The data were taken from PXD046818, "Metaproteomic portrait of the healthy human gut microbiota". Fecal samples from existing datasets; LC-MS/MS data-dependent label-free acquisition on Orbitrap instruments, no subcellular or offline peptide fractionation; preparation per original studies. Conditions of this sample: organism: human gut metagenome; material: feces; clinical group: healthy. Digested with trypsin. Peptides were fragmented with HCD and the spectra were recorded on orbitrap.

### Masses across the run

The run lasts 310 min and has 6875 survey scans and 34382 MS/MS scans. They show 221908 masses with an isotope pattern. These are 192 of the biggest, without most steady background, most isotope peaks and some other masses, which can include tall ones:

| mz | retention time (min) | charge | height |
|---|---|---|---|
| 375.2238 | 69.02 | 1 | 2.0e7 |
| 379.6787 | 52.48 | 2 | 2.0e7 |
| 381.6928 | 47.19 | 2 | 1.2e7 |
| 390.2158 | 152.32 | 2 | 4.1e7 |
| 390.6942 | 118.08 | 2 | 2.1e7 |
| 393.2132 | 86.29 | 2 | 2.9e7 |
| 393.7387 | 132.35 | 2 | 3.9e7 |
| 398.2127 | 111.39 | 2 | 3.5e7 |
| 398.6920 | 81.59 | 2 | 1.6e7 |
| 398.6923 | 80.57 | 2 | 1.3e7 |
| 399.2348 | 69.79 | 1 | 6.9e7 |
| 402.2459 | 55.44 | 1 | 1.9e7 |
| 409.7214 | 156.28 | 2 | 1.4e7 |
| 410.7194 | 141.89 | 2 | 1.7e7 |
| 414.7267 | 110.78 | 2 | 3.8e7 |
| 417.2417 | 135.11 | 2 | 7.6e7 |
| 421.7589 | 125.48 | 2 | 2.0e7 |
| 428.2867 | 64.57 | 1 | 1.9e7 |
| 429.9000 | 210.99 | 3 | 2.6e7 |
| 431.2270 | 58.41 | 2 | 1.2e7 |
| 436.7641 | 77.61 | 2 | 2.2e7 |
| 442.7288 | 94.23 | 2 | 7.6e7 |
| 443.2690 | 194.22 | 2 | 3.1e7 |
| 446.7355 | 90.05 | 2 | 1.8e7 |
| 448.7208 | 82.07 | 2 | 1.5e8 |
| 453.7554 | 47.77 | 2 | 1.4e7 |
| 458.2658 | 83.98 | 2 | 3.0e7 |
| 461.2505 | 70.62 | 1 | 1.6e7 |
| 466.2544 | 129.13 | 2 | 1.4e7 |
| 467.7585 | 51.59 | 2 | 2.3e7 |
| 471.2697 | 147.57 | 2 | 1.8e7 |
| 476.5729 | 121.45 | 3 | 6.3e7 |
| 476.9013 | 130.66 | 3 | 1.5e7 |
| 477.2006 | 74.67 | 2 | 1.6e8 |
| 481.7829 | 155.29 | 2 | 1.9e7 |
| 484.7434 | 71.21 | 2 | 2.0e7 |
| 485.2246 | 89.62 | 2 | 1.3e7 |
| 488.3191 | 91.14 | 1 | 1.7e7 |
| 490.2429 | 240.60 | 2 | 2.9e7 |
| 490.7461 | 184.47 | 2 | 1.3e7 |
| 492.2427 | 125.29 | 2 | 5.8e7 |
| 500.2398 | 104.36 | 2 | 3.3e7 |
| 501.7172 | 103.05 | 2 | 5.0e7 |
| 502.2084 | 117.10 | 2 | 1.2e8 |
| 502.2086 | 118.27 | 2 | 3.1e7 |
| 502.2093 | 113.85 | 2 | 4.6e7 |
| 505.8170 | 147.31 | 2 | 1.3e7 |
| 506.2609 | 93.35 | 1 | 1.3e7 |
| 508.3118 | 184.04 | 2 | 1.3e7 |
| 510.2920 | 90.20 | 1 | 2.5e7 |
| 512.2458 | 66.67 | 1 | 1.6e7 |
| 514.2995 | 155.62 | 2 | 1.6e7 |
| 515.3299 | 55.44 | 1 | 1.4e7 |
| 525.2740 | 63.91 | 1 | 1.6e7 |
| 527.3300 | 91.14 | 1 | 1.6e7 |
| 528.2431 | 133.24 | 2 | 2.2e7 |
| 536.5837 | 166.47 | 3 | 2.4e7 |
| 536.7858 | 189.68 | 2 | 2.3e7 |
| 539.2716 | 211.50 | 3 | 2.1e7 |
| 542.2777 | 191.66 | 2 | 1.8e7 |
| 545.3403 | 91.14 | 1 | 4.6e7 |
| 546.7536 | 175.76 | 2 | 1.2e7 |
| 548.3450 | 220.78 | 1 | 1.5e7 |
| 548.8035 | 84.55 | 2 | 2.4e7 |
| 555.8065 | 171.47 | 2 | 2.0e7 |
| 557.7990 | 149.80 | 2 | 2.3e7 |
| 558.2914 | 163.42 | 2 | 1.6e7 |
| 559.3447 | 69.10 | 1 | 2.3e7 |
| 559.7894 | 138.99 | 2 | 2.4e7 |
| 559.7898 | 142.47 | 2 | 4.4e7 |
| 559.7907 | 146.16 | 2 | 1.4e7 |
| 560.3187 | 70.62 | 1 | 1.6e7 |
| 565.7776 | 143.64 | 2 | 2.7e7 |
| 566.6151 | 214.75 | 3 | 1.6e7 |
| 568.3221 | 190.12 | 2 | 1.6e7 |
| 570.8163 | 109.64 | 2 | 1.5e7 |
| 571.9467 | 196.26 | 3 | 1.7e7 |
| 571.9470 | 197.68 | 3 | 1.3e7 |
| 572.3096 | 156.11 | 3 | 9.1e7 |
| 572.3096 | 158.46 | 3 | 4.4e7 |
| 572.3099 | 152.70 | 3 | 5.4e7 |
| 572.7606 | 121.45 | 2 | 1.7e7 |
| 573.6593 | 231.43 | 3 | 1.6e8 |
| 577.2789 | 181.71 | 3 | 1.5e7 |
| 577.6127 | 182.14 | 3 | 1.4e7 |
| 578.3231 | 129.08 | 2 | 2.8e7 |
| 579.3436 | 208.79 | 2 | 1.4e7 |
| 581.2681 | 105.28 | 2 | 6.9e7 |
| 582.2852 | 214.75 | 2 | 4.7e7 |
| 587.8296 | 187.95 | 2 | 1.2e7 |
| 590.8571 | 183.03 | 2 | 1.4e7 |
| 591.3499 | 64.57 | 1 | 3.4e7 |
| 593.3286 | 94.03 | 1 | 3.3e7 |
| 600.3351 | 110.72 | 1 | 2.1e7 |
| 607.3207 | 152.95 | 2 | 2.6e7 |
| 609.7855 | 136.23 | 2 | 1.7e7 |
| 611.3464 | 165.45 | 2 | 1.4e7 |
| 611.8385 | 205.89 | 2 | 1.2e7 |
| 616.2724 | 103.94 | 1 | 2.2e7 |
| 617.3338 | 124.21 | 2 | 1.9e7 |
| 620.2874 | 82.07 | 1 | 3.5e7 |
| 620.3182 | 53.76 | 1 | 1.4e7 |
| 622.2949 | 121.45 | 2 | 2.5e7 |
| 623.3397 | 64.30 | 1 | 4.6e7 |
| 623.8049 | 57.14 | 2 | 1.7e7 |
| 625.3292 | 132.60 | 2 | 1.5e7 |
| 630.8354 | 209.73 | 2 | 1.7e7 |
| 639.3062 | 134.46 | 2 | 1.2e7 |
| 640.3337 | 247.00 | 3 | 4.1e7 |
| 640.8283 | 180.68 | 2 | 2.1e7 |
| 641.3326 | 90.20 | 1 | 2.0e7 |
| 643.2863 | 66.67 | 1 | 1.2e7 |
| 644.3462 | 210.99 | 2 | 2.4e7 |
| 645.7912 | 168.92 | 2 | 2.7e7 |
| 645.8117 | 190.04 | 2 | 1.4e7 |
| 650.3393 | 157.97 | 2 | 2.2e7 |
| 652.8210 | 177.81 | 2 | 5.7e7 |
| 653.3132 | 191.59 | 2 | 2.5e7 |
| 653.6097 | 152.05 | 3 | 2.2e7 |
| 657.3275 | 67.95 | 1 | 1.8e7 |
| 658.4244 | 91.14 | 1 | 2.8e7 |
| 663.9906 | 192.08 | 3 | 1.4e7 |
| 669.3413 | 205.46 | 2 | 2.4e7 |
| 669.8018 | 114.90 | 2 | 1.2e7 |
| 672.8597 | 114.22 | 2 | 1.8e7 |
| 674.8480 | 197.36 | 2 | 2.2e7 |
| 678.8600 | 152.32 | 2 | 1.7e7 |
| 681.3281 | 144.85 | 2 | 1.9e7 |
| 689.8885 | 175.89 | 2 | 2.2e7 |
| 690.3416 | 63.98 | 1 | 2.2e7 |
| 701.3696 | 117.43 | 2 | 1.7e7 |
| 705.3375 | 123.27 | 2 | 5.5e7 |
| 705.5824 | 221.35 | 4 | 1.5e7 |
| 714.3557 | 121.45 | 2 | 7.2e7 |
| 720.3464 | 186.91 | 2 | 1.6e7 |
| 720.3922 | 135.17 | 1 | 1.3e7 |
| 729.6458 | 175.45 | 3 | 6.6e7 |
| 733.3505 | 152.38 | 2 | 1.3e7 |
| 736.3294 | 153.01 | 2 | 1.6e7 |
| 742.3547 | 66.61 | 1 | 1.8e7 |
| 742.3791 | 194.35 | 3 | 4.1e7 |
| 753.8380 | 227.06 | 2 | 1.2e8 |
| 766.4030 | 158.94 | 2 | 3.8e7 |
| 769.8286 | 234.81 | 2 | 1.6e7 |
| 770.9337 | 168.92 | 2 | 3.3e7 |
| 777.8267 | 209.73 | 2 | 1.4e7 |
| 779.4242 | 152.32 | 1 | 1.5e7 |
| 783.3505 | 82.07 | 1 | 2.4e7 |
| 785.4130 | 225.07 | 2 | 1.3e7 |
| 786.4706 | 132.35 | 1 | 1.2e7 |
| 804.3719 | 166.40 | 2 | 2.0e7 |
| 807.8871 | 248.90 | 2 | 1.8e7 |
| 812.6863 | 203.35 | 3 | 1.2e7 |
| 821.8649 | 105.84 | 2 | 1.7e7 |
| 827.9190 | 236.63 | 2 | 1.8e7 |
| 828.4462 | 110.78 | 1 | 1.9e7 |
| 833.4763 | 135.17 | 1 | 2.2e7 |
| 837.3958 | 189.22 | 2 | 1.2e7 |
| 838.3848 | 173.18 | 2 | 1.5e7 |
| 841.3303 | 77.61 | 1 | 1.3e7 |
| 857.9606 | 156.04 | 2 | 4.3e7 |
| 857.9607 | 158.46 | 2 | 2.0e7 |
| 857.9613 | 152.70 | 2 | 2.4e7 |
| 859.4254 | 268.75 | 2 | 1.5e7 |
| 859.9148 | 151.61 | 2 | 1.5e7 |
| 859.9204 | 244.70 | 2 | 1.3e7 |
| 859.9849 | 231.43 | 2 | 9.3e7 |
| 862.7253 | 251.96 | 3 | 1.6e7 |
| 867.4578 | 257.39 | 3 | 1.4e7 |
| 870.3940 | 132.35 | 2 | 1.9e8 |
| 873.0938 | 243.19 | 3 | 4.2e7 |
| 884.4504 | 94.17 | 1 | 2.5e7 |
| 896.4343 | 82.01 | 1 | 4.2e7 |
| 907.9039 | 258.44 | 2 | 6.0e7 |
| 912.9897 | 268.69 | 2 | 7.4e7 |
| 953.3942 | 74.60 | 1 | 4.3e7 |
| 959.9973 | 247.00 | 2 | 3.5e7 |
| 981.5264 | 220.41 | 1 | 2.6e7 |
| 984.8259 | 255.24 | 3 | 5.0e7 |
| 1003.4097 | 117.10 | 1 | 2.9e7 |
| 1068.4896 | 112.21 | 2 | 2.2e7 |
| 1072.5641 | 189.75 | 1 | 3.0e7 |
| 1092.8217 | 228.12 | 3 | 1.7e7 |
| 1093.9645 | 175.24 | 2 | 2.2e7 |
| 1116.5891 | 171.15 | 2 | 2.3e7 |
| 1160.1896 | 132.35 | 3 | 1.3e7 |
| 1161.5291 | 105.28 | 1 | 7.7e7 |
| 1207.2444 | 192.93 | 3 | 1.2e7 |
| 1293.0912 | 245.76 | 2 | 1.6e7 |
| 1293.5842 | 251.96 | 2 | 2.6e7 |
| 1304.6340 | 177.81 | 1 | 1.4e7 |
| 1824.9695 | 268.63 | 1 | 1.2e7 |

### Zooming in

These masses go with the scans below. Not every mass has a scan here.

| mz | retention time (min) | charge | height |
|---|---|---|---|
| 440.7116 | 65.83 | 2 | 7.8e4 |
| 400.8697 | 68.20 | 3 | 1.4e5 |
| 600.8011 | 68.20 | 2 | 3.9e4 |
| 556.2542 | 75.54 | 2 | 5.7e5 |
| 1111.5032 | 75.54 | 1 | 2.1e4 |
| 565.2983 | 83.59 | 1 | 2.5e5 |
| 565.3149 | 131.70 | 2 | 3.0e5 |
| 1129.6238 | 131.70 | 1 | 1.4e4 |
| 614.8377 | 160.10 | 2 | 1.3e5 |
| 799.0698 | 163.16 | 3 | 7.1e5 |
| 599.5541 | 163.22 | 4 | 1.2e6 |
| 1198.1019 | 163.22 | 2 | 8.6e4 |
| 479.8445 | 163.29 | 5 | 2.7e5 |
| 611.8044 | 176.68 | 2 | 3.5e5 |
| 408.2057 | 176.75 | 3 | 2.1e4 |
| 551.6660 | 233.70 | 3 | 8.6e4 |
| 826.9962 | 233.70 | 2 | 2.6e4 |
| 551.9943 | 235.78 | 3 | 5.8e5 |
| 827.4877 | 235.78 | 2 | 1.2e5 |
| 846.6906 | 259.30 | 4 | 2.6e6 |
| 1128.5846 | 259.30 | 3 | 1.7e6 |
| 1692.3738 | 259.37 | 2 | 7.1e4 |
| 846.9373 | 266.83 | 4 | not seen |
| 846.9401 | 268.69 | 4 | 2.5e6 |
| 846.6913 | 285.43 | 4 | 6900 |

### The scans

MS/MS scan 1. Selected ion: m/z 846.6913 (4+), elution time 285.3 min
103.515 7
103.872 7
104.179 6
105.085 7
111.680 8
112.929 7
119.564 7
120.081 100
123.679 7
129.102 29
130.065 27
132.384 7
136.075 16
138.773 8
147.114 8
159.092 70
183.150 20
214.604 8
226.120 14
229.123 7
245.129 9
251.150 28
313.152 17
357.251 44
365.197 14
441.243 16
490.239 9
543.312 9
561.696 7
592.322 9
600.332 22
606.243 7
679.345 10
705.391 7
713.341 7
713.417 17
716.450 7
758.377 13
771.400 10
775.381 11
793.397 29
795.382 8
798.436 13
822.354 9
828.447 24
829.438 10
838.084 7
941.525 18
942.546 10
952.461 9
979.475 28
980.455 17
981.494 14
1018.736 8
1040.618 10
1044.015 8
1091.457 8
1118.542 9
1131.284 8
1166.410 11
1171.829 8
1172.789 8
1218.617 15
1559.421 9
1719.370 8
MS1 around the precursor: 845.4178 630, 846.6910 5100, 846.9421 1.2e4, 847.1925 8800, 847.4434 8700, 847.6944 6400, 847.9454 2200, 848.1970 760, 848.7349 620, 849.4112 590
Annotated peaks: 147.114 y1, 357.251 y3, 543.312 y5, 600.332 y6, 713.417 y7, 828.447 y8, 941.525 y9, 1040.618 y10, 251.150 b2, 365.197 b3, 592.322 b5, 679.345 b6, 793.397 b7, 979.475 b8, 490.239 b8^2, 1044.015 b18^2, 129.102 y1-H2O, 775.381 b7-H2O, 226.120 PAG internal, 245.129 FP internal, 313.152 PAGS internal, 441.243 PAGSK internal, 120.081 Imm-F, 136.075 Imm-Y, 159.092 Imm-W
Best match: LHNLNSNWFPAGSKPFIYQEVIDLGGEPIK
Match confidence: 0.99
Lower-ranked matches: n/a

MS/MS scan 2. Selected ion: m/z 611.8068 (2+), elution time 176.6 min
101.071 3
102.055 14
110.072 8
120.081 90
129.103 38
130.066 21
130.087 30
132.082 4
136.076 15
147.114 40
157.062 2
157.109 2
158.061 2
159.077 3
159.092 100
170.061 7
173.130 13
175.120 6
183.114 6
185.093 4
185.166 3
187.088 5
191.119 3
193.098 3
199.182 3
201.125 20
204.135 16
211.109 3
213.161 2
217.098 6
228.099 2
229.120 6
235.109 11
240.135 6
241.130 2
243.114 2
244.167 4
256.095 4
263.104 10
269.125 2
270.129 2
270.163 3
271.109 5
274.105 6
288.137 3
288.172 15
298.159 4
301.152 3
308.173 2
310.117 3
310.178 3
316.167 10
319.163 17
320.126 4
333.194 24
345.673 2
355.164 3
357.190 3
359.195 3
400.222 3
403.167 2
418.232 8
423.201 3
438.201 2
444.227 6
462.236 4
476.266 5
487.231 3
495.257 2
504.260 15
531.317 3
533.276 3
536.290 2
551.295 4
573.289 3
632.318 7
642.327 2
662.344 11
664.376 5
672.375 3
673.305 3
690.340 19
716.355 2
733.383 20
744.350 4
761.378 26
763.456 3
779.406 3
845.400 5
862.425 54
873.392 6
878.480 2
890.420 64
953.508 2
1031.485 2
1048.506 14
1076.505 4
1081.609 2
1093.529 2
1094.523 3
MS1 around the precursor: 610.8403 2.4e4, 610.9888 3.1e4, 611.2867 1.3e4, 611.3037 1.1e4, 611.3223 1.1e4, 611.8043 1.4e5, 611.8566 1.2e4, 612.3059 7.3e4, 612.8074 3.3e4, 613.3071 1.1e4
Annotated peaks: 147.114 y1, 333.194 y2, 462.236 y3, 533.276 y4, 357.190 b3, 504.260 b4, 690.340 b5, 345.673 b5^2, 761.378 b6, 890.420 b7, 1076.505 b8, 129.103 y1-H2O, 130.087 y1-NH3, 316.167 y2-NH3, 444.227 y3-H2O, 269.125 b2-NH3, 487.231 b4-NH3, 744.350 b6-NH3, 873.392 b7-NH3, 476.266 a4, 662.344 a5, 733.383 a6, 862.425 a7, 1048.506 a8, 102.055 Imm-E, 120.081 Imm-F, 159.092 Imm-W
Best match: REAFWAEWK
Match confidence: 0.99
Lower-ranked matches: n/a

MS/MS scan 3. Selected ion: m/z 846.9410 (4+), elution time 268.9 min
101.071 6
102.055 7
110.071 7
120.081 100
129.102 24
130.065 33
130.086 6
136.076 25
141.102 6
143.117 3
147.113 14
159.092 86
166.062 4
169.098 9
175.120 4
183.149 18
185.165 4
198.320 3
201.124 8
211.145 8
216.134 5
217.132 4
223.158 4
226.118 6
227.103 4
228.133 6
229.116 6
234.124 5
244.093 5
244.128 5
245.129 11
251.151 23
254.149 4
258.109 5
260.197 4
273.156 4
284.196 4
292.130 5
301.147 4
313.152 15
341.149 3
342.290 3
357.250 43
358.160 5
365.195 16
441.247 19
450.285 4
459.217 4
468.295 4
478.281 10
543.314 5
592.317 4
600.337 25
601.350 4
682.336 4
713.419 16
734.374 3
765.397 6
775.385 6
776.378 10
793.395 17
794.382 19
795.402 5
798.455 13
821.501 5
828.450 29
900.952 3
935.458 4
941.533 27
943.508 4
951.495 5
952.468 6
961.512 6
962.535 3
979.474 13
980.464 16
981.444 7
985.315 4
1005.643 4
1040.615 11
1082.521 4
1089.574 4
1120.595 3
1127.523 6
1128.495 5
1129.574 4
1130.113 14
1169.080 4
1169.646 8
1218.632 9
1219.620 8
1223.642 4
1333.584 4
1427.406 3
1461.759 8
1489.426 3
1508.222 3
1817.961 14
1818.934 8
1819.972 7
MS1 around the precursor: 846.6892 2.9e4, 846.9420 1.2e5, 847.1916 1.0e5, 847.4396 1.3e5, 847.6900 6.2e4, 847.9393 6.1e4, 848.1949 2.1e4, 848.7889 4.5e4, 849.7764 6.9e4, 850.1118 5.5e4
Against scan 1, the neutral mass is about 1.00 Da heavier. The peaks in common include scan 1's y1, y3, y5, y6, y7, y8, y9 and y10. Moved by the same mass: scan 1's b7 to 794.382, b8 to 980.464.
Annotated peaks: 147.113 y1, 260.197 y2, 357.250 y3, 543.314 y5, 600.337 y6, 713.419 y7, 828.450 y8, 941.533 y9, 1040.615 y10, 1169.646 y11, 1817.961 y16, 251.151 b2, 365.195 b3, 478.281 b4, 592.317 b5, 794.382 b7, 980.464 b8, 1127.523 b9, 129.102 y1-H2O, 130.086 y1-NH3, 1120.595 y21-H2O^2, 776.378 b7-H2O, 775.385 b14-H2O^2, 223.158 a2, 450.285 a4, 952.468 a8, 141.102 PA-CO internal, 169.098 PA internal, 183.149 PI-CO internal, 211.145 PI internal, 216.134 SK internal, 226.118 PAG internal, 227.103 EP internal, 228.133 NL internal, 244.093 GGE internal, 245.129 FP internal, 258.109 QE internal, 273.156 GSK internal, 292.130 YQ internal, 313.152 PAGS internal, 341.149 GGEP internal, 441.247 PAGSK internal, 101.071 Imm-Q, 102.055 Imm-E, 110.071 Imm-H, 120.081 Imm-F, 136.076 Imm-Y, 159.092 Imm-W
Best match: LHNLNSN(deam)WFPAGSKPFIYQEVIDLGGEPIK
Match confidence: 0.50
Lower-ranked matches: LHNLNSNWFPAGSKPFIYQ(deam)EVIDLGGEPIK (confidence 0.35); LHNLNSNWFPAGSKPFIYQEVIDLGGEPIK picked at isotope +1 (confidence 0.05)

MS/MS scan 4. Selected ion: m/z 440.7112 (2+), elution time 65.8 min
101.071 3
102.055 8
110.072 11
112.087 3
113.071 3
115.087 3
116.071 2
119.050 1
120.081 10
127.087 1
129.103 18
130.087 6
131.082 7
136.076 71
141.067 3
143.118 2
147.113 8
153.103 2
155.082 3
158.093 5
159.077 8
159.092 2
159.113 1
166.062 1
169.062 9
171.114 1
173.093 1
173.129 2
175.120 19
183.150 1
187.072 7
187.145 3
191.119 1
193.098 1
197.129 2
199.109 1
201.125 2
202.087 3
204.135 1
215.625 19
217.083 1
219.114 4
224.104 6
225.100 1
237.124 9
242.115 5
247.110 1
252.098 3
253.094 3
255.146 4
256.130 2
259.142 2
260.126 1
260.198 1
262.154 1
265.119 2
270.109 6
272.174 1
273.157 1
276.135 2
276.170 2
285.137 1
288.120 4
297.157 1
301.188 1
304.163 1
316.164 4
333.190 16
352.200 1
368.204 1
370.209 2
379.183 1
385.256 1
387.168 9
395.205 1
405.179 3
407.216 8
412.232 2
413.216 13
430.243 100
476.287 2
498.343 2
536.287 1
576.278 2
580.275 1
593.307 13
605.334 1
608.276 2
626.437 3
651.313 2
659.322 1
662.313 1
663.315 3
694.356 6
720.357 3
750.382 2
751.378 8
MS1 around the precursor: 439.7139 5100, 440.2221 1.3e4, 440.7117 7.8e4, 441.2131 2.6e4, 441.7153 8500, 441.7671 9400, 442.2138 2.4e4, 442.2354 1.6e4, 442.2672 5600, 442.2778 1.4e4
Annotated peaks: 175.120 y1, 276.170 y2, 333.190 y3, 430.243 y4, 215.625 y4^2, 593.307 y5, 297.157 y5^2, 694.356 y6, 751.378 y7, 187.072 b2, 288.120 b3, 158.093 y1-NH3, 259.142 y2-NH3, 316.164 y3-NH3, 412.232 y4-H2O, 413.216 y4-NH3, 576.278 y5-NH3, 169.062 b2-H2O, 270.109 b3-H2O, 102.055 a1, 159.077 a2, 260.126 a3, 127.087 PG-CO internal, 155.082 PG internal, 237.124 TY-CO internal, 247.110 TY-H2O internal, 256.130 PGT internal, 265.119 TY internal, 112.087 Imm-R-NH3, 136.076 Imm-Y
Best match: EGTYPGTR
Match confidence: 0.99
Lower-ranked matches: n/a

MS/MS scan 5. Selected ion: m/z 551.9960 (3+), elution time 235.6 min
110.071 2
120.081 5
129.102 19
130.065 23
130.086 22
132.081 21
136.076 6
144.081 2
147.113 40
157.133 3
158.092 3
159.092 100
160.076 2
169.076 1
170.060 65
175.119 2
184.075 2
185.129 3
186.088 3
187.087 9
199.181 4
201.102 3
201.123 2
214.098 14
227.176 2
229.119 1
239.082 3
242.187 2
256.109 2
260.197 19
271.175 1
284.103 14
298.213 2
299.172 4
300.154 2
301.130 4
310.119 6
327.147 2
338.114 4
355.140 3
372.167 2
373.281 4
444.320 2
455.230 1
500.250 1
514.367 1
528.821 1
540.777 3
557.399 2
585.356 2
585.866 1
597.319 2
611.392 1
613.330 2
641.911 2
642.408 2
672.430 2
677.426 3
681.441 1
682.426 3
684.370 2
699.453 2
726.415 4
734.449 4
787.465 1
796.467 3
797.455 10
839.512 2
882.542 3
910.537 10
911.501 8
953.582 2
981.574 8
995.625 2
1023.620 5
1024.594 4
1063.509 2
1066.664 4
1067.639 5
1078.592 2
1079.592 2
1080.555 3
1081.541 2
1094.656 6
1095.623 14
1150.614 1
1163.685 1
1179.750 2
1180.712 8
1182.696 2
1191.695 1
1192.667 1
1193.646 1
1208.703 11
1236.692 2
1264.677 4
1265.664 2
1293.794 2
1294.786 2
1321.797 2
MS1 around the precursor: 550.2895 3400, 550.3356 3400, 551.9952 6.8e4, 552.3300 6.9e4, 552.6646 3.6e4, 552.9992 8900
Annotated peaks: 147.113 y1, 260.197 y2, 373.281 y3, 444.320 y4, 557.399 y5, 672.430 y6, 528.821 y9^2, 641.911 y11^2, 677.426 y12^2, 734.449 y13^2, 301.130 b2, 372.167 b3, 129.102 y1-H2O, 130.086 y1-NH3, 242.187 y2-H2O, 284.103 b2-NH3, 355.140 b3-NH3, 1080.555 b9-NH3, 540.777 b9-NH3^2, 597.319 b10-NH3^2, 1264.677 b11-NH3, 298.213 ALL internal, 299.172 NAL internal, 300.154 DIA internal, 500.250 LRN(deam)D internal, 159.092 Imm-W, 642.408 y11^2 M+1
Best match: WNALLLRN(deam)DIALIK
Match confidence: 0.98
Lower-ranked matches: n/a

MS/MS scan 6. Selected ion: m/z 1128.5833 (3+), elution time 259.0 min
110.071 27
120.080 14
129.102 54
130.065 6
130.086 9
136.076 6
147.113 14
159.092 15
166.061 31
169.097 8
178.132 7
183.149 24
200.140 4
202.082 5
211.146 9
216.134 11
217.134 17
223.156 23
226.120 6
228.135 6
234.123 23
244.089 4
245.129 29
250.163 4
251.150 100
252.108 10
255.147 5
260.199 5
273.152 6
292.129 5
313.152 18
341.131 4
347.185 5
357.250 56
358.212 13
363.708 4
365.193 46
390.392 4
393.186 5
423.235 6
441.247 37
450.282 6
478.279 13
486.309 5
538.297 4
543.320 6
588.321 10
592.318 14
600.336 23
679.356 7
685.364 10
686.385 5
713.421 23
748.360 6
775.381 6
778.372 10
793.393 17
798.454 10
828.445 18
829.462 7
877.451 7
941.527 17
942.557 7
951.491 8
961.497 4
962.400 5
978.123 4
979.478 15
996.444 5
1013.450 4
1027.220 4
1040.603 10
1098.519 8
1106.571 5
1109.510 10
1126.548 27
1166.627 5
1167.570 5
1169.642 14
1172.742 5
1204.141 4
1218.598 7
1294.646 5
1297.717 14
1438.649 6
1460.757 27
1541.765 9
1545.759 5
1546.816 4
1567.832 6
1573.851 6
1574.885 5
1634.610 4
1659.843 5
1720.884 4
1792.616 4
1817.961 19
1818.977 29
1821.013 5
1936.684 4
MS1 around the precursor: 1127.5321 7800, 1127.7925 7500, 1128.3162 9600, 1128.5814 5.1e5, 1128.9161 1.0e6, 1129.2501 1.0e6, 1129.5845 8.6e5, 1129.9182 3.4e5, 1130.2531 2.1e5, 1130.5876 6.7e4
Same neutral mass as scan 1, at another charge, but 26 min earlier. Recurring here: that scan's y1, y3, y5, y6, y7, y8, y9 and y10.
Annotated peaks: 147.113 y1, 260.199 y2, 357.250 y3, 543.320 y5, 600.336 y6, 713.421 y7, 828.445 y8, 941.527 y9, 1040.603 y10, 1169.642 y11, 1297.717 y12, 1460.757 y13, 1573.851 y14, 1817.961 y16, 251.150 b2, 365.193 b3, 478.279 b4, 592.318 b5, 679.356 b6, 793.393 b7, 979.478 b8, 1126.548 b9, 1294.646 b11, 129.102 y1-H2O, 130.086 y1-NH3, 347.185 b3-H2O, 775.381 b7-H2O, 1109.510 b9-NH3, 223.156 a2, 450.282 a4, 169.097 PA internal, 183.149 PI-CO internal, 200.140 NL-CO internal, 202.082 NS internal, 211.146 PI internal, 216.134 SK internal, 217.134 FP-CO internal, 226.120 PAG internal, 228.135 NL internal, 245.129 FP internal, 252.108 HN internal, 292.129 YQ internal, 313.152 PAGS internal, 358.212 PFI internal, 441.247 PAGSK internal, 486.309 KPFI internal, 538.297 PAGSKP internal, 110.071 Imm-H, 120.080 Imm-F, 136.076 Imm-Y, 159.092 Imm-W, 1818.977 y16 M+1
Best match: LHNLNSNWFPAGSKPFIYQEVIDLGGEPIK
Match confidence: 0.99
Lower-ranked matches: n/a

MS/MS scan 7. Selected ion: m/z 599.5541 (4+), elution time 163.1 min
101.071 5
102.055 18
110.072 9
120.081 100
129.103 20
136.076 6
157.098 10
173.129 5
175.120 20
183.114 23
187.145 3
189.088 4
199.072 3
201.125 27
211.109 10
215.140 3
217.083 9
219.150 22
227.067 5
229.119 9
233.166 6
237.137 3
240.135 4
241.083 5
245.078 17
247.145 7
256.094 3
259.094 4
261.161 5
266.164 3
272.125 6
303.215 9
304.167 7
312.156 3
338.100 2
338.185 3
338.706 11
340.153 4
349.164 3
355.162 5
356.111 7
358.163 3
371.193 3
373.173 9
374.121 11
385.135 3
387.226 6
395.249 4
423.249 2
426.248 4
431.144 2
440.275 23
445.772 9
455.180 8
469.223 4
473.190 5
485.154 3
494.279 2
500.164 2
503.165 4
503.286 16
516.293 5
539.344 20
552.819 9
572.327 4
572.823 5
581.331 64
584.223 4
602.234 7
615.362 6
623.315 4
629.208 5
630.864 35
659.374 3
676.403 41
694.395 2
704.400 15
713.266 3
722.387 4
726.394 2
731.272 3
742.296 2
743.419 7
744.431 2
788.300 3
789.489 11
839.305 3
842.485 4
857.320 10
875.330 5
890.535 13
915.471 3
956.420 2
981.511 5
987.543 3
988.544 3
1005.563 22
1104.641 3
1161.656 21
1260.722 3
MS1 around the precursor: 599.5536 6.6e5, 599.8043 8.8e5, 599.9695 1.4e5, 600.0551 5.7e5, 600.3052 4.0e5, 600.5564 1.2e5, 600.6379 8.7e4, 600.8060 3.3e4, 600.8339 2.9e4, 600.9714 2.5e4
Annotated peaks: 175.120 y1, 303.215 y2, 440.275 y3, 539.344 y4, 676.403 y5, 338.706 y5^2, 789.489 y6, 395.249 y6^2, 890.535 y7, 445.772 y7^2, 1005.563 y8, 503.286 y8^2, 1104.641 y9, 552.819 y9^2, 1161.656 y10, 581.331 y10^2, 1260.722 y11, 630.864 y11^2, 704.400 y12^2, 229.119 b2, 358.163 b3, 473.190 b4, 602.234 b5, 731.272 b6, 788.300 b7, 875.330 b8, 423.249 y3-NH3, 659.374 y5-NH3, 988.544 y8-NH3, 494.279 y8-H2O^2, 572.327 y10-H2O^2, 572.823 y10-NH3^2, 211.109 b2-H2O, 340.153 b3-H2O, 455.180 b4-H2O, 584.223 b5-H2O, 713.266 b6-H2O, 857.320 b8-H2O, 102.055 a1, 201.125 a2, 129.103 VG-CO internal, 157.098 VG internal, 187.145 TI-CO internal, 189.088 DT-CO internal, 199.072 DT-H2O internal, 215.140 TI internal, 217.083 DT internal, 219.150 FV-CO internal, 227.067 ED-H2O internal, 233.166 LF-CO internal, 237.137 HV internal, 241.083 EE-H2O internal, 245.078 ED internal, 247.145 FV internal, 259.094 EE internal, 261.161 LF internal, 266.164 HK internal, 272.125 GVD internal, 304.167 FVG internal, 356.111 EDE-H2O internal, 371.193 VGVD internal, 373.173 GVDT internal, 374.121 EDE internal, 431.144 DEEG internal, 503.165 EDEE internal, 110.072 Imm-H, 120.081 Imm-F
Best match: EVEDEEGSLFVGVDTIHVHKR
Match confidence: 0.99
Lower-ranked matches: n/a

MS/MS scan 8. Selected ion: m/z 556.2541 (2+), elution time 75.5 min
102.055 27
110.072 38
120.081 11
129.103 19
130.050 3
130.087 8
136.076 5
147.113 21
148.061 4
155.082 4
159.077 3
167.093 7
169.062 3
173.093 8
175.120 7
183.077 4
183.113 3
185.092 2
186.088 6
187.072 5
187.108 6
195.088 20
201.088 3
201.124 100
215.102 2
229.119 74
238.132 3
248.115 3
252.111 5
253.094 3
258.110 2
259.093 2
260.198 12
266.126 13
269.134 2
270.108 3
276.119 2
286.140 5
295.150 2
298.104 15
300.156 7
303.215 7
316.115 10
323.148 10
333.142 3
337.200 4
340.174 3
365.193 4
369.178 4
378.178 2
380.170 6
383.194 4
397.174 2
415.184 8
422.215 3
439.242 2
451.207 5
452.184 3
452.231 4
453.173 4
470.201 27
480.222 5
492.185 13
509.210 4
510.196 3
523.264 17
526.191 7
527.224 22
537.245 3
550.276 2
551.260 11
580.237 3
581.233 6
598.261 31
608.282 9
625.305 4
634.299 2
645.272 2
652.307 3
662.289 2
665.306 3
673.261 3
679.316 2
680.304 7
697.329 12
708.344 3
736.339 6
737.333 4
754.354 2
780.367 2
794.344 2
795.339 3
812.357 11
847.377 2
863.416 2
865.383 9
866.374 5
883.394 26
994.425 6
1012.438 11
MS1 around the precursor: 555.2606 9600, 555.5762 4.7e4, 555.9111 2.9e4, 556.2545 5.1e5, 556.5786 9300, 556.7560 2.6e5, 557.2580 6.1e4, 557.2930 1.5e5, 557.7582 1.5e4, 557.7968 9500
Annotated peaks: 148.061 y1, 276.119 y2, 333.142 y3, 470.201 y4, 527.224 y5, 598.261 y6, 697.329 y7, 812.357 y8, 883.394 y9, 1012.438 y10, 229.119 b2, 300.156 b3, 415.184 b4, 130.050 y1-H2O, 258.110 y2-H2O, 259.093 y2-NH3, 316.115 y3-NH3, 453.173 y4-NH3, 509.210 y5-H2O, 510.196 y5-NH3, 581.233 y6-NH3, 679.316 y7-H2O, 680.304 y7-NH3, 794.344 y8-H2O, 865.383 y9-H2O, 866.374 y9-NH3, 994.425 y10-H2O, 397.174 b4-H2O, 201.124 a2, 159.077 AD-CO internal, 167.093 GH-CO internal, 173.093 EA-CO internal, 183.077 EA-H2O internal, 186.088 GQ internal, 187.072 AD internal, 187.108 DV-CO internal, 195.088 GH internal, 201.088 EA internal, 215.102 DV internal, 252.111 GHG internal, 266.126 AGH internal, 286.140 ADV internal, 323.148 HGQ internal, 365.193 VAGH internal, 380.170 GHGQ internal, 102.055 Imm-E, 110.072 Imm-H
Best match: VEADVAGHGQE
Match confidence: 0.99
Lower-ranked matches: n/a

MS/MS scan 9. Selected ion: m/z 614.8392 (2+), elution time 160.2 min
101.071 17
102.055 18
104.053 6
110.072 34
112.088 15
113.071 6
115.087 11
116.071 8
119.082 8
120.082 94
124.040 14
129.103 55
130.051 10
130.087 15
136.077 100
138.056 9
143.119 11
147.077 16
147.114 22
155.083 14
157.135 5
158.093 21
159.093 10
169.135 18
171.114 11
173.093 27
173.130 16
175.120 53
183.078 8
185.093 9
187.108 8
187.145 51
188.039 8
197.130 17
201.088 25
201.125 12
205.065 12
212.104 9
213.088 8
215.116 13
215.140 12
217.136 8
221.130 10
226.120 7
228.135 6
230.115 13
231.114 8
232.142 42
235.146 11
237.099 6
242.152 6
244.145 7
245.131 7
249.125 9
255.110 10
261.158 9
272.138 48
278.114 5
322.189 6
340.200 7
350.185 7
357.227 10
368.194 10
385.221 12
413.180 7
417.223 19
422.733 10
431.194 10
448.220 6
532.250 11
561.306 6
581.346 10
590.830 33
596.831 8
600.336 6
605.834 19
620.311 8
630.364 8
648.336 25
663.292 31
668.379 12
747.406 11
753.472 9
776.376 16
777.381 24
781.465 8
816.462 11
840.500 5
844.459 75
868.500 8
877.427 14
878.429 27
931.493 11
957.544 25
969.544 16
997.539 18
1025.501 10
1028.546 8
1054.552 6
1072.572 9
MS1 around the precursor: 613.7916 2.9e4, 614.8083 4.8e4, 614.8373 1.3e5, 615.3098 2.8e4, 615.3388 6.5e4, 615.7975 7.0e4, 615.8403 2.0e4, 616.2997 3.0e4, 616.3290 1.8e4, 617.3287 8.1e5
Annotated peaks: 175.120 y1, 232.142 y2, 448.220 y4, 561.306 y5, 648.336 y6, 747.406 y7, 844.459 y8, 422.733 y8^2, 957.544 y9, 272.138 b2, 385.221 b3, 581.346 b5, 668.379 b6, 781.465 b7, 868.500 b8, 997.539 b9, 1054.552 b10, 158.093 y1-NH3, 215.116 y2-NH3, 431.194 y4-NH3, 255.110 b2-NH3, 368.194 b3-NH3, 244.145 a2, 357.227 a3, 753.472 a7, 840.500 a8, 969.544 a9, 605.834 parent-H2O^2, 102.055 Imm-E, 112.088 Imm-R-NH3
Best match: (fo)-SRLPVSLSEGR
Match confidence: 0.70
Lower-ranked matches: S(fo)RLPVSLSEGR (confidence 0.20)
Positional isomers that this scan does not fully resolve.

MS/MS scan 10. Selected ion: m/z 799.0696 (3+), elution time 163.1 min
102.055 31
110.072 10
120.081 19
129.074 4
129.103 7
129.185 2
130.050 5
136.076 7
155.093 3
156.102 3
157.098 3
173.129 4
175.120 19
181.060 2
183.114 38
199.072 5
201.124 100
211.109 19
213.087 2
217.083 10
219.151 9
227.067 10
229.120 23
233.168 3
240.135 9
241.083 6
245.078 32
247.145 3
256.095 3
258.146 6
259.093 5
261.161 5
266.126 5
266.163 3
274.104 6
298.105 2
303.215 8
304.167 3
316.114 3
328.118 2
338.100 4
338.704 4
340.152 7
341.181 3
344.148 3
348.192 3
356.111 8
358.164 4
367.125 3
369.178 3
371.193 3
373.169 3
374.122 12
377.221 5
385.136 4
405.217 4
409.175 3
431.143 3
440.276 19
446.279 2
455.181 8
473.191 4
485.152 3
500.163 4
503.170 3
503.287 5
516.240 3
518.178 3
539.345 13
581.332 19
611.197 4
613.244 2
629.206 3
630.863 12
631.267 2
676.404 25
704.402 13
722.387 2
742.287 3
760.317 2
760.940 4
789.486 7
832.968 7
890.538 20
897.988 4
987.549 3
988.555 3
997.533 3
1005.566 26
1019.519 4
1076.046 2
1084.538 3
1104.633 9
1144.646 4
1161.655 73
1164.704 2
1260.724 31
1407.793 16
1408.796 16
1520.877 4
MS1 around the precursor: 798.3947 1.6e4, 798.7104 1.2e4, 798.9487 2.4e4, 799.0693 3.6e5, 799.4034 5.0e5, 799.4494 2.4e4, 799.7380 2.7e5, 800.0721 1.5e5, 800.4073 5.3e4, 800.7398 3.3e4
The same neutral mass as scan 7, at another charge and at about the same time. Shared peaks include scan 7's y8, y8^2, y9, y10, y10^2, y11, y11^2 and y12^2.
Annotated peaks: 175.120 y1, 303.215 y2, 440.276 y3, 539.345 y4, 676.404 y5, 338.704 y5^2, 789.486 y6, 890.538 y7, 1005.566 y8, 503.287 y8^2, 1104.633 y9, 1161.655 y10, 581.332 y10^2, 1260.724 y11, 630.863 y11^2, 1407.793 y12, 704.402 y12^2, 1520.877 y13, 760.940 y13^2, 832.968 y15^2, 1019.519 y18^2, 229.120 b2, 358.164 b3, 473.191 b4, 987.549 y8-H2O, 211.109 b2-H2O, 340.152 b3-H2O, 455.181 b4-H2O, 102.055 a1, 201.124 a2, 129.103 VG-CO internal, 157.098 VG internal, 199.072 DT-H2O internal, 217.083 DT internal, 219.151 FV-CO internal, 227.067 ED-H2O internal, 233.168 LF-CO internal, 240.135 GSL-H2O internal, 241.083 EE-H2O internal, 245.078 ED internal, 247.145 FV internal, 256.095 EGS-H2O internal, 258.146 GSL internal, 259.093 EE internal, 261.161 LF internal, 266.163 HK internal, 274.104 EGS internal, 298.105 EEG-H2O internal, 304.167 FVG internal, 316.114 EEG internal, 344.148 VED internal, 348.192 SLF internal, 356.111 EDE-H2O internal, 371.193 VGVD internal, 374.122 EDE internal, 405.217 GSLF internal, 431.143 DEEG internal, 110.072 Imm-H, 120.081 Imm-F, 988.555 y8-H2O M+1, 1408.796 y12 M+1
Best match: EVEDEEGSLFVGVDTIHVHKR
Match confidence: 0.99
Lower-ranked matches: n/a

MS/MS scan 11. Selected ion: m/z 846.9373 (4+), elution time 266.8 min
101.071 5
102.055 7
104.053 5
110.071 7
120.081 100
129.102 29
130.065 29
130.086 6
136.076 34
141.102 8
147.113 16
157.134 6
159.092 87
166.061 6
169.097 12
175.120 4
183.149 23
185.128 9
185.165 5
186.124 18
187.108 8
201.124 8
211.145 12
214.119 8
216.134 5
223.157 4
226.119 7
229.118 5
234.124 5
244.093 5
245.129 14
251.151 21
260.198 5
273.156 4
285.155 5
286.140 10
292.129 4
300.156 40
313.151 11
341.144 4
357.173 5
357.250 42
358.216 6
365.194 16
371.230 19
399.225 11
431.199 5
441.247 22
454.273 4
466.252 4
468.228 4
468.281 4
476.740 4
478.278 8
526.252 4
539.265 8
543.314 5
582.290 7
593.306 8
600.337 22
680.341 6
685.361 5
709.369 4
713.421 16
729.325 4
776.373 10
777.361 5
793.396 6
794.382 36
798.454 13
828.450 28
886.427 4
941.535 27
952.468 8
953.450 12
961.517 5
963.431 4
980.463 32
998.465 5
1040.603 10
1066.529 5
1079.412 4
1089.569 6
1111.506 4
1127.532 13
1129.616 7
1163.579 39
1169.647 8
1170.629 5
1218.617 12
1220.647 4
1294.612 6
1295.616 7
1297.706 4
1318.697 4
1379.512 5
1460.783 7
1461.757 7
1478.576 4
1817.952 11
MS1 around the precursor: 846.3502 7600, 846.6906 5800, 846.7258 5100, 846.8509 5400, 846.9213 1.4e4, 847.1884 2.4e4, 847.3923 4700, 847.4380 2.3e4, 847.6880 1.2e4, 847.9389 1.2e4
Compared with scan 1, this peptide measures about 0.98 Da heavier. Recurring here: that scan's y1, y3, y5, y6, y7, y8, y9 and y10. Moved by the same mass: that scan's b5 to 593.306, b6 to 680.341, b7 to 794.382, b8 to 980.463.
Annotated peaks: 147.113 y1, 260.198 y2, 357.250 y3, 543.314 y5, 600.337 y6, 713.421 y7, 828.450 y8, 941.535 y9, 1040.603 y10, 1169.647 y11, 1297.706 y12, 1129.616 y21^2, 251.151 b2, 365.194 b3, 478.278 b4, 593.306 b5, 680.341 b6, 794.382 b7, 980.463 b8, 1127.532 b9, 1295.616 b11, 129.102 y1-H2O, 130.086 y1-NH3, 468.281 y4-H2O, 776.373 b7-H2O, 777.361 b7-NH3, 963.431 b8-NH3, 223.157 a2, 952.468 a8, 141.102 PA-CO internal, 169.097 PA internal, 183.149 PI-CO internal, 201.124 LN(deam)-CO internal, 211.145 PI internal, 216.134 SK internal, 226.119 PAG internal, 229.118 LN(deam) internal, 244.093 GGE internal, 245.129 FP internal, 273.156 GSK internal, 286.140 DLG internal, 292.129 YQ internal, 313.151 PAGS internal, 341.144 GGEP internal, 358.216 PFI internal, 399.225 IDLG internal, 441.247 PAGSK internal, 101.071 Imm-Q, 102.055 Imm-E, 110.071 Imm-H, 120.081 Imm-F, 136.076 Imm-Y, 159.092 Imm-W
Best match: LHNLN(deam)SNWFPAGSKPFIYQEVIDLGGEPIK
Match confidence: 0.98
Lower-ranked matches: n/a

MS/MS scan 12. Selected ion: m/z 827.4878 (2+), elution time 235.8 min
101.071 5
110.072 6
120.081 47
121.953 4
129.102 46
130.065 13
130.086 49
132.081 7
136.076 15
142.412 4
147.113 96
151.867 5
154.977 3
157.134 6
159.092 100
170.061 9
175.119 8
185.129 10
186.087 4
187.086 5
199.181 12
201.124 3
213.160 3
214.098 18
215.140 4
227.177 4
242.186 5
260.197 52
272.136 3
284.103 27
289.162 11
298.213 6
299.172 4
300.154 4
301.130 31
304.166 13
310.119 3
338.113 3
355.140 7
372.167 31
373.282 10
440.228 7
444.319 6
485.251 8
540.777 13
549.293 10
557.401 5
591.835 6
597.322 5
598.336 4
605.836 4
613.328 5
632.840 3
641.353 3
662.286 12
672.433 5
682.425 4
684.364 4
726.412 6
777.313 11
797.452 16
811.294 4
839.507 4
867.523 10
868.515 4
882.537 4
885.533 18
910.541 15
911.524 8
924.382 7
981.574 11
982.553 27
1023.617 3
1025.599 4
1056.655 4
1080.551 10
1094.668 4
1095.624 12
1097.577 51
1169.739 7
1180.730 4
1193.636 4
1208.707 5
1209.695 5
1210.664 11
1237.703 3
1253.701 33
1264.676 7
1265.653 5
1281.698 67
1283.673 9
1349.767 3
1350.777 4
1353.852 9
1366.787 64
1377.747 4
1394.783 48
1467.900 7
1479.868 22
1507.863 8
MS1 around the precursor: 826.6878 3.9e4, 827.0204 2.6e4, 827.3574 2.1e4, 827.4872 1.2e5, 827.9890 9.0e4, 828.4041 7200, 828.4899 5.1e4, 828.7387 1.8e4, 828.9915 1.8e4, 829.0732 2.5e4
Same neutral mass as scan 5, in a different charge state and at about the same time. Shared peaks include that scan's b2, b3, y1, y2, y3, y4, y5 and y6.
Annotated peaks: 147.113 y1, 260.197 y2, 373.282 y3, 444.319 y4, 557.401 y5, 672.433 y6, 1056.655 y9, 1169.739 y10, 1353.852 y12, 1467.900 y13, 301.130 b2, 372.167 b3, 485.251 b4, 598.336 b5, 867.523 b7, 982.553 b8, 1097.577 b9, 549.293 b9^2, 1210.664 b10, 605.836 b10^2, 1281.698 b11, 641.353 b11^2, 1394.783 b12, 1507.863 b13, 129.102 y1-H2O, 130.086 y1-NH3, 242.186 y2-H2O, 284.103 b2-NH3, 355.140 b3-NH3, 1080.551 b9-NH3, 540.777 b9-NH3^2, 1193.636 b10-NH3, 597.322 b10-NH3^2, 1264.676 b11-NH3, 632.840 b11-NH3^2, 1377.747 b12-NH3, 1253.701 a11, 1366.787 a12, 1479.868 a13, 157.134 AL-CO internal, 185.129 AL internal, 186.087 NA internal, 199.181 LL-CO internal, 227.177 LL internal, 272.136 RN(deam) internal, 298.213 ALL internal, 299.172 NAL internal, 300.154 DIA internal, 159.092 Imm-W
Best match: WNALLLRN(deam)DIALIK
Match confidence: 0.98
Lower-ranked matches: n/a

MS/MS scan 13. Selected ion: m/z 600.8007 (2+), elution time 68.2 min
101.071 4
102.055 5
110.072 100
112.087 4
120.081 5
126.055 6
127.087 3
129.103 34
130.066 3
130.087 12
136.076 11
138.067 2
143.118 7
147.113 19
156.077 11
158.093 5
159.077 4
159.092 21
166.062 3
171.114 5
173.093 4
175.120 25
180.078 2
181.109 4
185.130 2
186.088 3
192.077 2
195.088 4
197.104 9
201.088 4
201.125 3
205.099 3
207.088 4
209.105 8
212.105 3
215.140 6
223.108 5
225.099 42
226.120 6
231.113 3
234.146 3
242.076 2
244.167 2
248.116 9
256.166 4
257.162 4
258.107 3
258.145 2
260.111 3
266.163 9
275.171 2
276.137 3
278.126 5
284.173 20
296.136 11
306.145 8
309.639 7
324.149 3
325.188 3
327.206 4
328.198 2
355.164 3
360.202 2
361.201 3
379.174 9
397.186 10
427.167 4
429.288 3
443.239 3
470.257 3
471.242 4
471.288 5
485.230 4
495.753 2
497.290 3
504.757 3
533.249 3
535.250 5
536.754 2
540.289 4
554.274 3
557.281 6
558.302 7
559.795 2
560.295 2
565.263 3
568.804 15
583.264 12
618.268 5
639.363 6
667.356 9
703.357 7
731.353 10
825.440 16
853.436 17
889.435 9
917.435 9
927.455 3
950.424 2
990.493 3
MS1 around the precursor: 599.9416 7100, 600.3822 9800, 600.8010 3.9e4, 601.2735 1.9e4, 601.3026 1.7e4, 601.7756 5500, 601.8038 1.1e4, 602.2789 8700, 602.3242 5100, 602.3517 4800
Annotated peaks: 147.113 y1, 284.173 y2, 470.257 y3, 618.268 b5, 309.639 b5^2, 731.353 b6, 917.435 b7, 129.103 y1-H2O, 130.087 y1-NH3, 266.163 y2-H2O, 554.274 b5-CH4SO, 667.356 b6-CH4SO, 853.436 b7-CH4SO, 990.493 b8-CH4SO, 703.357 a6, 889.435 a7, 568.804 parent-CH4SO^2, 102.055 Imm-E, 110.072 Imm-H, 112.087 Imm-R-NH3, 159.092 Imm-W
Best match: RAENM(ox)LWHK
Match confidence: 0.95
Lower-ranked matches: n/a

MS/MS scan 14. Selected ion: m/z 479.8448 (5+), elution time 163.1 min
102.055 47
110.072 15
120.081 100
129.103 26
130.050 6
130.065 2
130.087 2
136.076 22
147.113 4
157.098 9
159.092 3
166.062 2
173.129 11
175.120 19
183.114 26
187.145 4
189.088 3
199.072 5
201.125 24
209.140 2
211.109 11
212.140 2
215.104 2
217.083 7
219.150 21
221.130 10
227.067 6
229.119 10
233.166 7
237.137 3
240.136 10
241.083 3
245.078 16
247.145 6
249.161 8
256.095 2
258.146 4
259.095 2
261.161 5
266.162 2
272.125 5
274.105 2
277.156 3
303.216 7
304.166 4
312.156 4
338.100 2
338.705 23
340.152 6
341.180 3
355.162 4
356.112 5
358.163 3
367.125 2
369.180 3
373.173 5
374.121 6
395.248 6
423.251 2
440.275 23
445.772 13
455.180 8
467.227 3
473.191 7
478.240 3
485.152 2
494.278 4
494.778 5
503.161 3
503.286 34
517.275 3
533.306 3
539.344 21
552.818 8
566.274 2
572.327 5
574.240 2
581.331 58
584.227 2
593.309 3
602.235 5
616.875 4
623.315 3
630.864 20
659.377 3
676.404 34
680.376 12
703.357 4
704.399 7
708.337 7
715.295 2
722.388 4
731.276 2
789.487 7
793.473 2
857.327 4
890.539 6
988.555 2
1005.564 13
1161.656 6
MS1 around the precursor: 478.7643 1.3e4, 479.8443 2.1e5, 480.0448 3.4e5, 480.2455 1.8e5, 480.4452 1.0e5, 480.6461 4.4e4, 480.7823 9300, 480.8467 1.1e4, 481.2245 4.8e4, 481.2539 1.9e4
Same neutral mass as scan 7, at another charge and at about the same time. Recurring here: scan 7's y7^2, y8, y8^2, y9^2, y10, y10^2, y11^2 and y12^2.
Annotated peaks: 175.120 y1, 303.216 y2, 440.275 y3, 539.344 y4, 676.404 y5, 338.705 y5^2, 789.487 y6, 395.248 y6^2, 890.539 y7, 445.772 y7^2, 1005.564 y8, 503.286 y8^2, 552.818 y9^2, 1161.656 y10, 581.331 y10^2, 630.864 y11^2, 704.399 y12^2, 229.119 b2, 358.163 b3, 473.191 b4, 602.235 b5, 731.276 b6, 423.251 y3-NH3, 659.377 y5-NH3, 494.278 y8-H2O^2, 572.327 y10-H2O^2, 211.109 b2-H2O, 340.152 b3-H2O, 455.180 b4-H2O, 584.227 b5-H2O, 857.327 b8-H2O, 102.055 a1, 201.125 a2, 574.240 a5, 129.103 VG-CO internal, 157.098 VG internal, 189.088 DT-CO internal, 199.072 DT-H2O internal, 209.140 HV-CO internal, 215.104 VD internal, 217.083 DT internal, 219.150 FV-CO internal, 227.067 ED-H2O internal, 233.166 LF-CO internal, 237.137 HV internal, 240.136 GSL-H2O internal, 241.083 EE-H2O internal, 245.078 ED internal, 247.145 FV internal, 256.095 EGS-H2O internal, 258.146 GSL internal, 259.095 EE internal, 261.161 LF internal, 266.162 HK internal, 272.125 GVD internal, 274.105 EGS internal, 304.166 FVG internal, 356.112 EDE-H2O internal, 373.173 GVDT internal, 374.121 EDE internal, 467.227 DTIH internal, 503.161 EDEE internal, 110.072 Imm-H, 120.081 Imm-F, 494.778 y8-H2O^2 M+1
Best match: EVEDEEGSLFVGVDTIHVHKR
Match confidence: 0.99
Lower-ranked matches: n/a

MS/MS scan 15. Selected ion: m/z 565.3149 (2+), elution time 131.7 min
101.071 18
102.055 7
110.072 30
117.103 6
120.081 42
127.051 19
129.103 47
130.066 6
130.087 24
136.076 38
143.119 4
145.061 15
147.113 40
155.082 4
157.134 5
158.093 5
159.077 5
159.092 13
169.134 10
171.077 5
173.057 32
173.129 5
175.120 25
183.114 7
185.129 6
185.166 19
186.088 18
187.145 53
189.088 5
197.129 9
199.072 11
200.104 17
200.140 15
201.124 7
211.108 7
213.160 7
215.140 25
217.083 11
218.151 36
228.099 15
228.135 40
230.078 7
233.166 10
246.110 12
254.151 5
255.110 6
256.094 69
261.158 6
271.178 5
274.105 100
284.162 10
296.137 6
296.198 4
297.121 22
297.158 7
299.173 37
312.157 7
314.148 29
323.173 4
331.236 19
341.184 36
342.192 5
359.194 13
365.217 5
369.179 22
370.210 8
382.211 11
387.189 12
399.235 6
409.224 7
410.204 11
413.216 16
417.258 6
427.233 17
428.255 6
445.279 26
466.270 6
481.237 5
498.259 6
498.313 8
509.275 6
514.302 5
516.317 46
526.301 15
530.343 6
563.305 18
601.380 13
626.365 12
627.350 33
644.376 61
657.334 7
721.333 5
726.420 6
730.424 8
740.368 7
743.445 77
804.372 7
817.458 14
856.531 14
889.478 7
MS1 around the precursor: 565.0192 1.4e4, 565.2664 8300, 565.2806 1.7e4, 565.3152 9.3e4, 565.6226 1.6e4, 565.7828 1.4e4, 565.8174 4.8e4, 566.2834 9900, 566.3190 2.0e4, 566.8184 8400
Annotated peaks: 147.113 y1, 218.151 y2, 331.236 y3, 445.279 y4, 516.317 y5, 644.376 y6, 743.445 y7, 856.531 y8, 173.057 b2, 274.105 b3, 387.189 b4, 129.103 y1-H2O, 130.087 y1-NH3, 200.140 y2-H2O, 201.124 y2-NH3, 428.255 y4-NH3, 627.350 y6-NH3, 726.420 y7-NH3, 256.094 b3-H2O, 369.179 b4-H2O, 145.061 a2, 246.110 a3, 359.194 a4, 299.173 VQA internal, 314.148 QAN internal, 370.210 ANLA internal, 413.216 VQAN internal, 427.233 QANL internal, 101.071 Imm-Q
Best match: GDTLVQANLAK
Match confidence: 0.99
Lower-ranked matches: n/a

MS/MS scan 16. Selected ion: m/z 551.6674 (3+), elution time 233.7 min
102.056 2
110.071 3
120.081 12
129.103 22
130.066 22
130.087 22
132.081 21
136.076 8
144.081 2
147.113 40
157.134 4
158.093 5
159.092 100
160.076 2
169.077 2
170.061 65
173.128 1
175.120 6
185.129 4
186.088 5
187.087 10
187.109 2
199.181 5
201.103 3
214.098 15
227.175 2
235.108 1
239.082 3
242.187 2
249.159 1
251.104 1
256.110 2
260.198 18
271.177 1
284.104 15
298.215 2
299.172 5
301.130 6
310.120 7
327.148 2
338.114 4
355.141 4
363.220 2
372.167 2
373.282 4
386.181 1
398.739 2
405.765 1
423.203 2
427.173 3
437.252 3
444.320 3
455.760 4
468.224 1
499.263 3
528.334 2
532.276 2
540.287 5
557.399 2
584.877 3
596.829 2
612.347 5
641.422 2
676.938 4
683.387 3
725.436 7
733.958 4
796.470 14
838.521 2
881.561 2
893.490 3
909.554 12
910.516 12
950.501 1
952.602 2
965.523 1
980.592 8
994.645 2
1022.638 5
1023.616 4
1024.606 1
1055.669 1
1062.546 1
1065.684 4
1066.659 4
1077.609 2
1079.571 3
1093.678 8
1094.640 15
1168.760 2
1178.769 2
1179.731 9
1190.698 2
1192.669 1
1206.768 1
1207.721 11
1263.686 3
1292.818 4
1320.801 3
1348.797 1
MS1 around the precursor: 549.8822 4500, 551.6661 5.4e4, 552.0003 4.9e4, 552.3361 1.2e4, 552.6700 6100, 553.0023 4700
Against scan 12, the neutral mass is about 0.98 Da lighter. The peaks in common include scan 12's b2, b3, y1, y2, y3, y4 and y5. Moved by the same mass: that scan's y9 to 1055.669.
Annotated peaks: 147.113 y1, 260.198 y2, 373.282 y3, 444.320 y4, 557.399 y5, 1055.669 y9, 528.334 y9^2, 584.877 y10^2, 641.422 y11^2, 676.938 y12^2, 733.958 y13^2, 301.130 b2, 372.167 b3, 129.103 y1-H2O, 130.087 y1-NH3, 242.187 y2-H2O, 284.104 b2-NH3, 355.141 b3-NH3, 468.224 b4-NH3, 1079.571 b9-NH3, 540.287 b9-NH3^2, 596.829 b10-NH3^2, 1263.686 b11-NH3, 298.215 ALL internal, 299.172 NAL internal, 386.181 RND internal, 499.263 LRND internal, 159.092 Imm-W
Best match: WNALLLRNDIALIK
Match confidence: 0.99
Lower-ranked matches: n/a

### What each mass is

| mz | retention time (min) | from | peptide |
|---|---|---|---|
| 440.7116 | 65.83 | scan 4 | EGTYPGTR |
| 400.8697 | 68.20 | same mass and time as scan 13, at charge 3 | RAENM(ox)LWHK |
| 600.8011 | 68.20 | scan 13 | RAENM(ox)LWHK |
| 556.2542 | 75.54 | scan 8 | VEADVAGHGQE |
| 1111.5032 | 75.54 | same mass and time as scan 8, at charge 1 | VEADVAGHGQE |
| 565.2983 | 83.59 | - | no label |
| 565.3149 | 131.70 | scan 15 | GDTLVQANLAK |
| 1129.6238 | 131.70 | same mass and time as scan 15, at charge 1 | GDTLVQANLAK |
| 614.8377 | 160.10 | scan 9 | (fo)-SRLPVSLSEGR (site uncertain) |
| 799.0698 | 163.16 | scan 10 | EVEDEEGSLFVGVDTIHVHKR |
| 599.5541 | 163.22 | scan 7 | EVEDEEGSLFVGVDTIHVHKR |
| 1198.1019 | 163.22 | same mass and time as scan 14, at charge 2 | EVEDEEGSLFVGVDTIHVHKR |
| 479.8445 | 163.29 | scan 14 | EVEDEEGSLFVGVDTIHVHKR |
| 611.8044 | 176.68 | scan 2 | REAFWAEWK |
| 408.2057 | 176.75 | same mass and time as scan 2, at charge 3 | REAFWAEWK |
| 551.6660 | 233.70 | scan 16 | WNALLLRNDIALIK |
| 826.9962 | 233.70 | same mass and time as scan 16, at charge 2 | WNALLLRNDIALIK |
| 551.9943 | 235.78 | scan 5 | WNALLLRN(deam)DIALIK |
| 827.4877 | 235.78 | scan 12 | WNALLLRN(deam)DIALIK |
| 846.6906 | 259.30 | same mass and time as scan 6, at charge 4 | LHNLNSNWFPAGSKPFIYQEVIDLGGEPIK |
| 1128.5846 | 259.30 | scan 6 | LHNLNSNWFPAGSKPFIYQEVIDLGGEPIK |
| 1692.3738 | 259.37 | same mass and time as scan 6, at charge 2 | LHNLNSNWFPAGSKPFIYQEVIDLGGEPIK |
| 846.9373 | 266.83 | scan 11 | LHNLN(deam)SNWFPAGSKPFIYQEVIDLGGEPIK |
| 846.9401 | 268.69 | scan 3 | LHNLNSN(deam)WFPAGSKPFIYQEVIDLGGEPIK (modification uncertain) |
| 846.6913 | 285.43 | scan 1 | LHNLNSNWFPAGSKPFIYQEVIDLGGEPIK |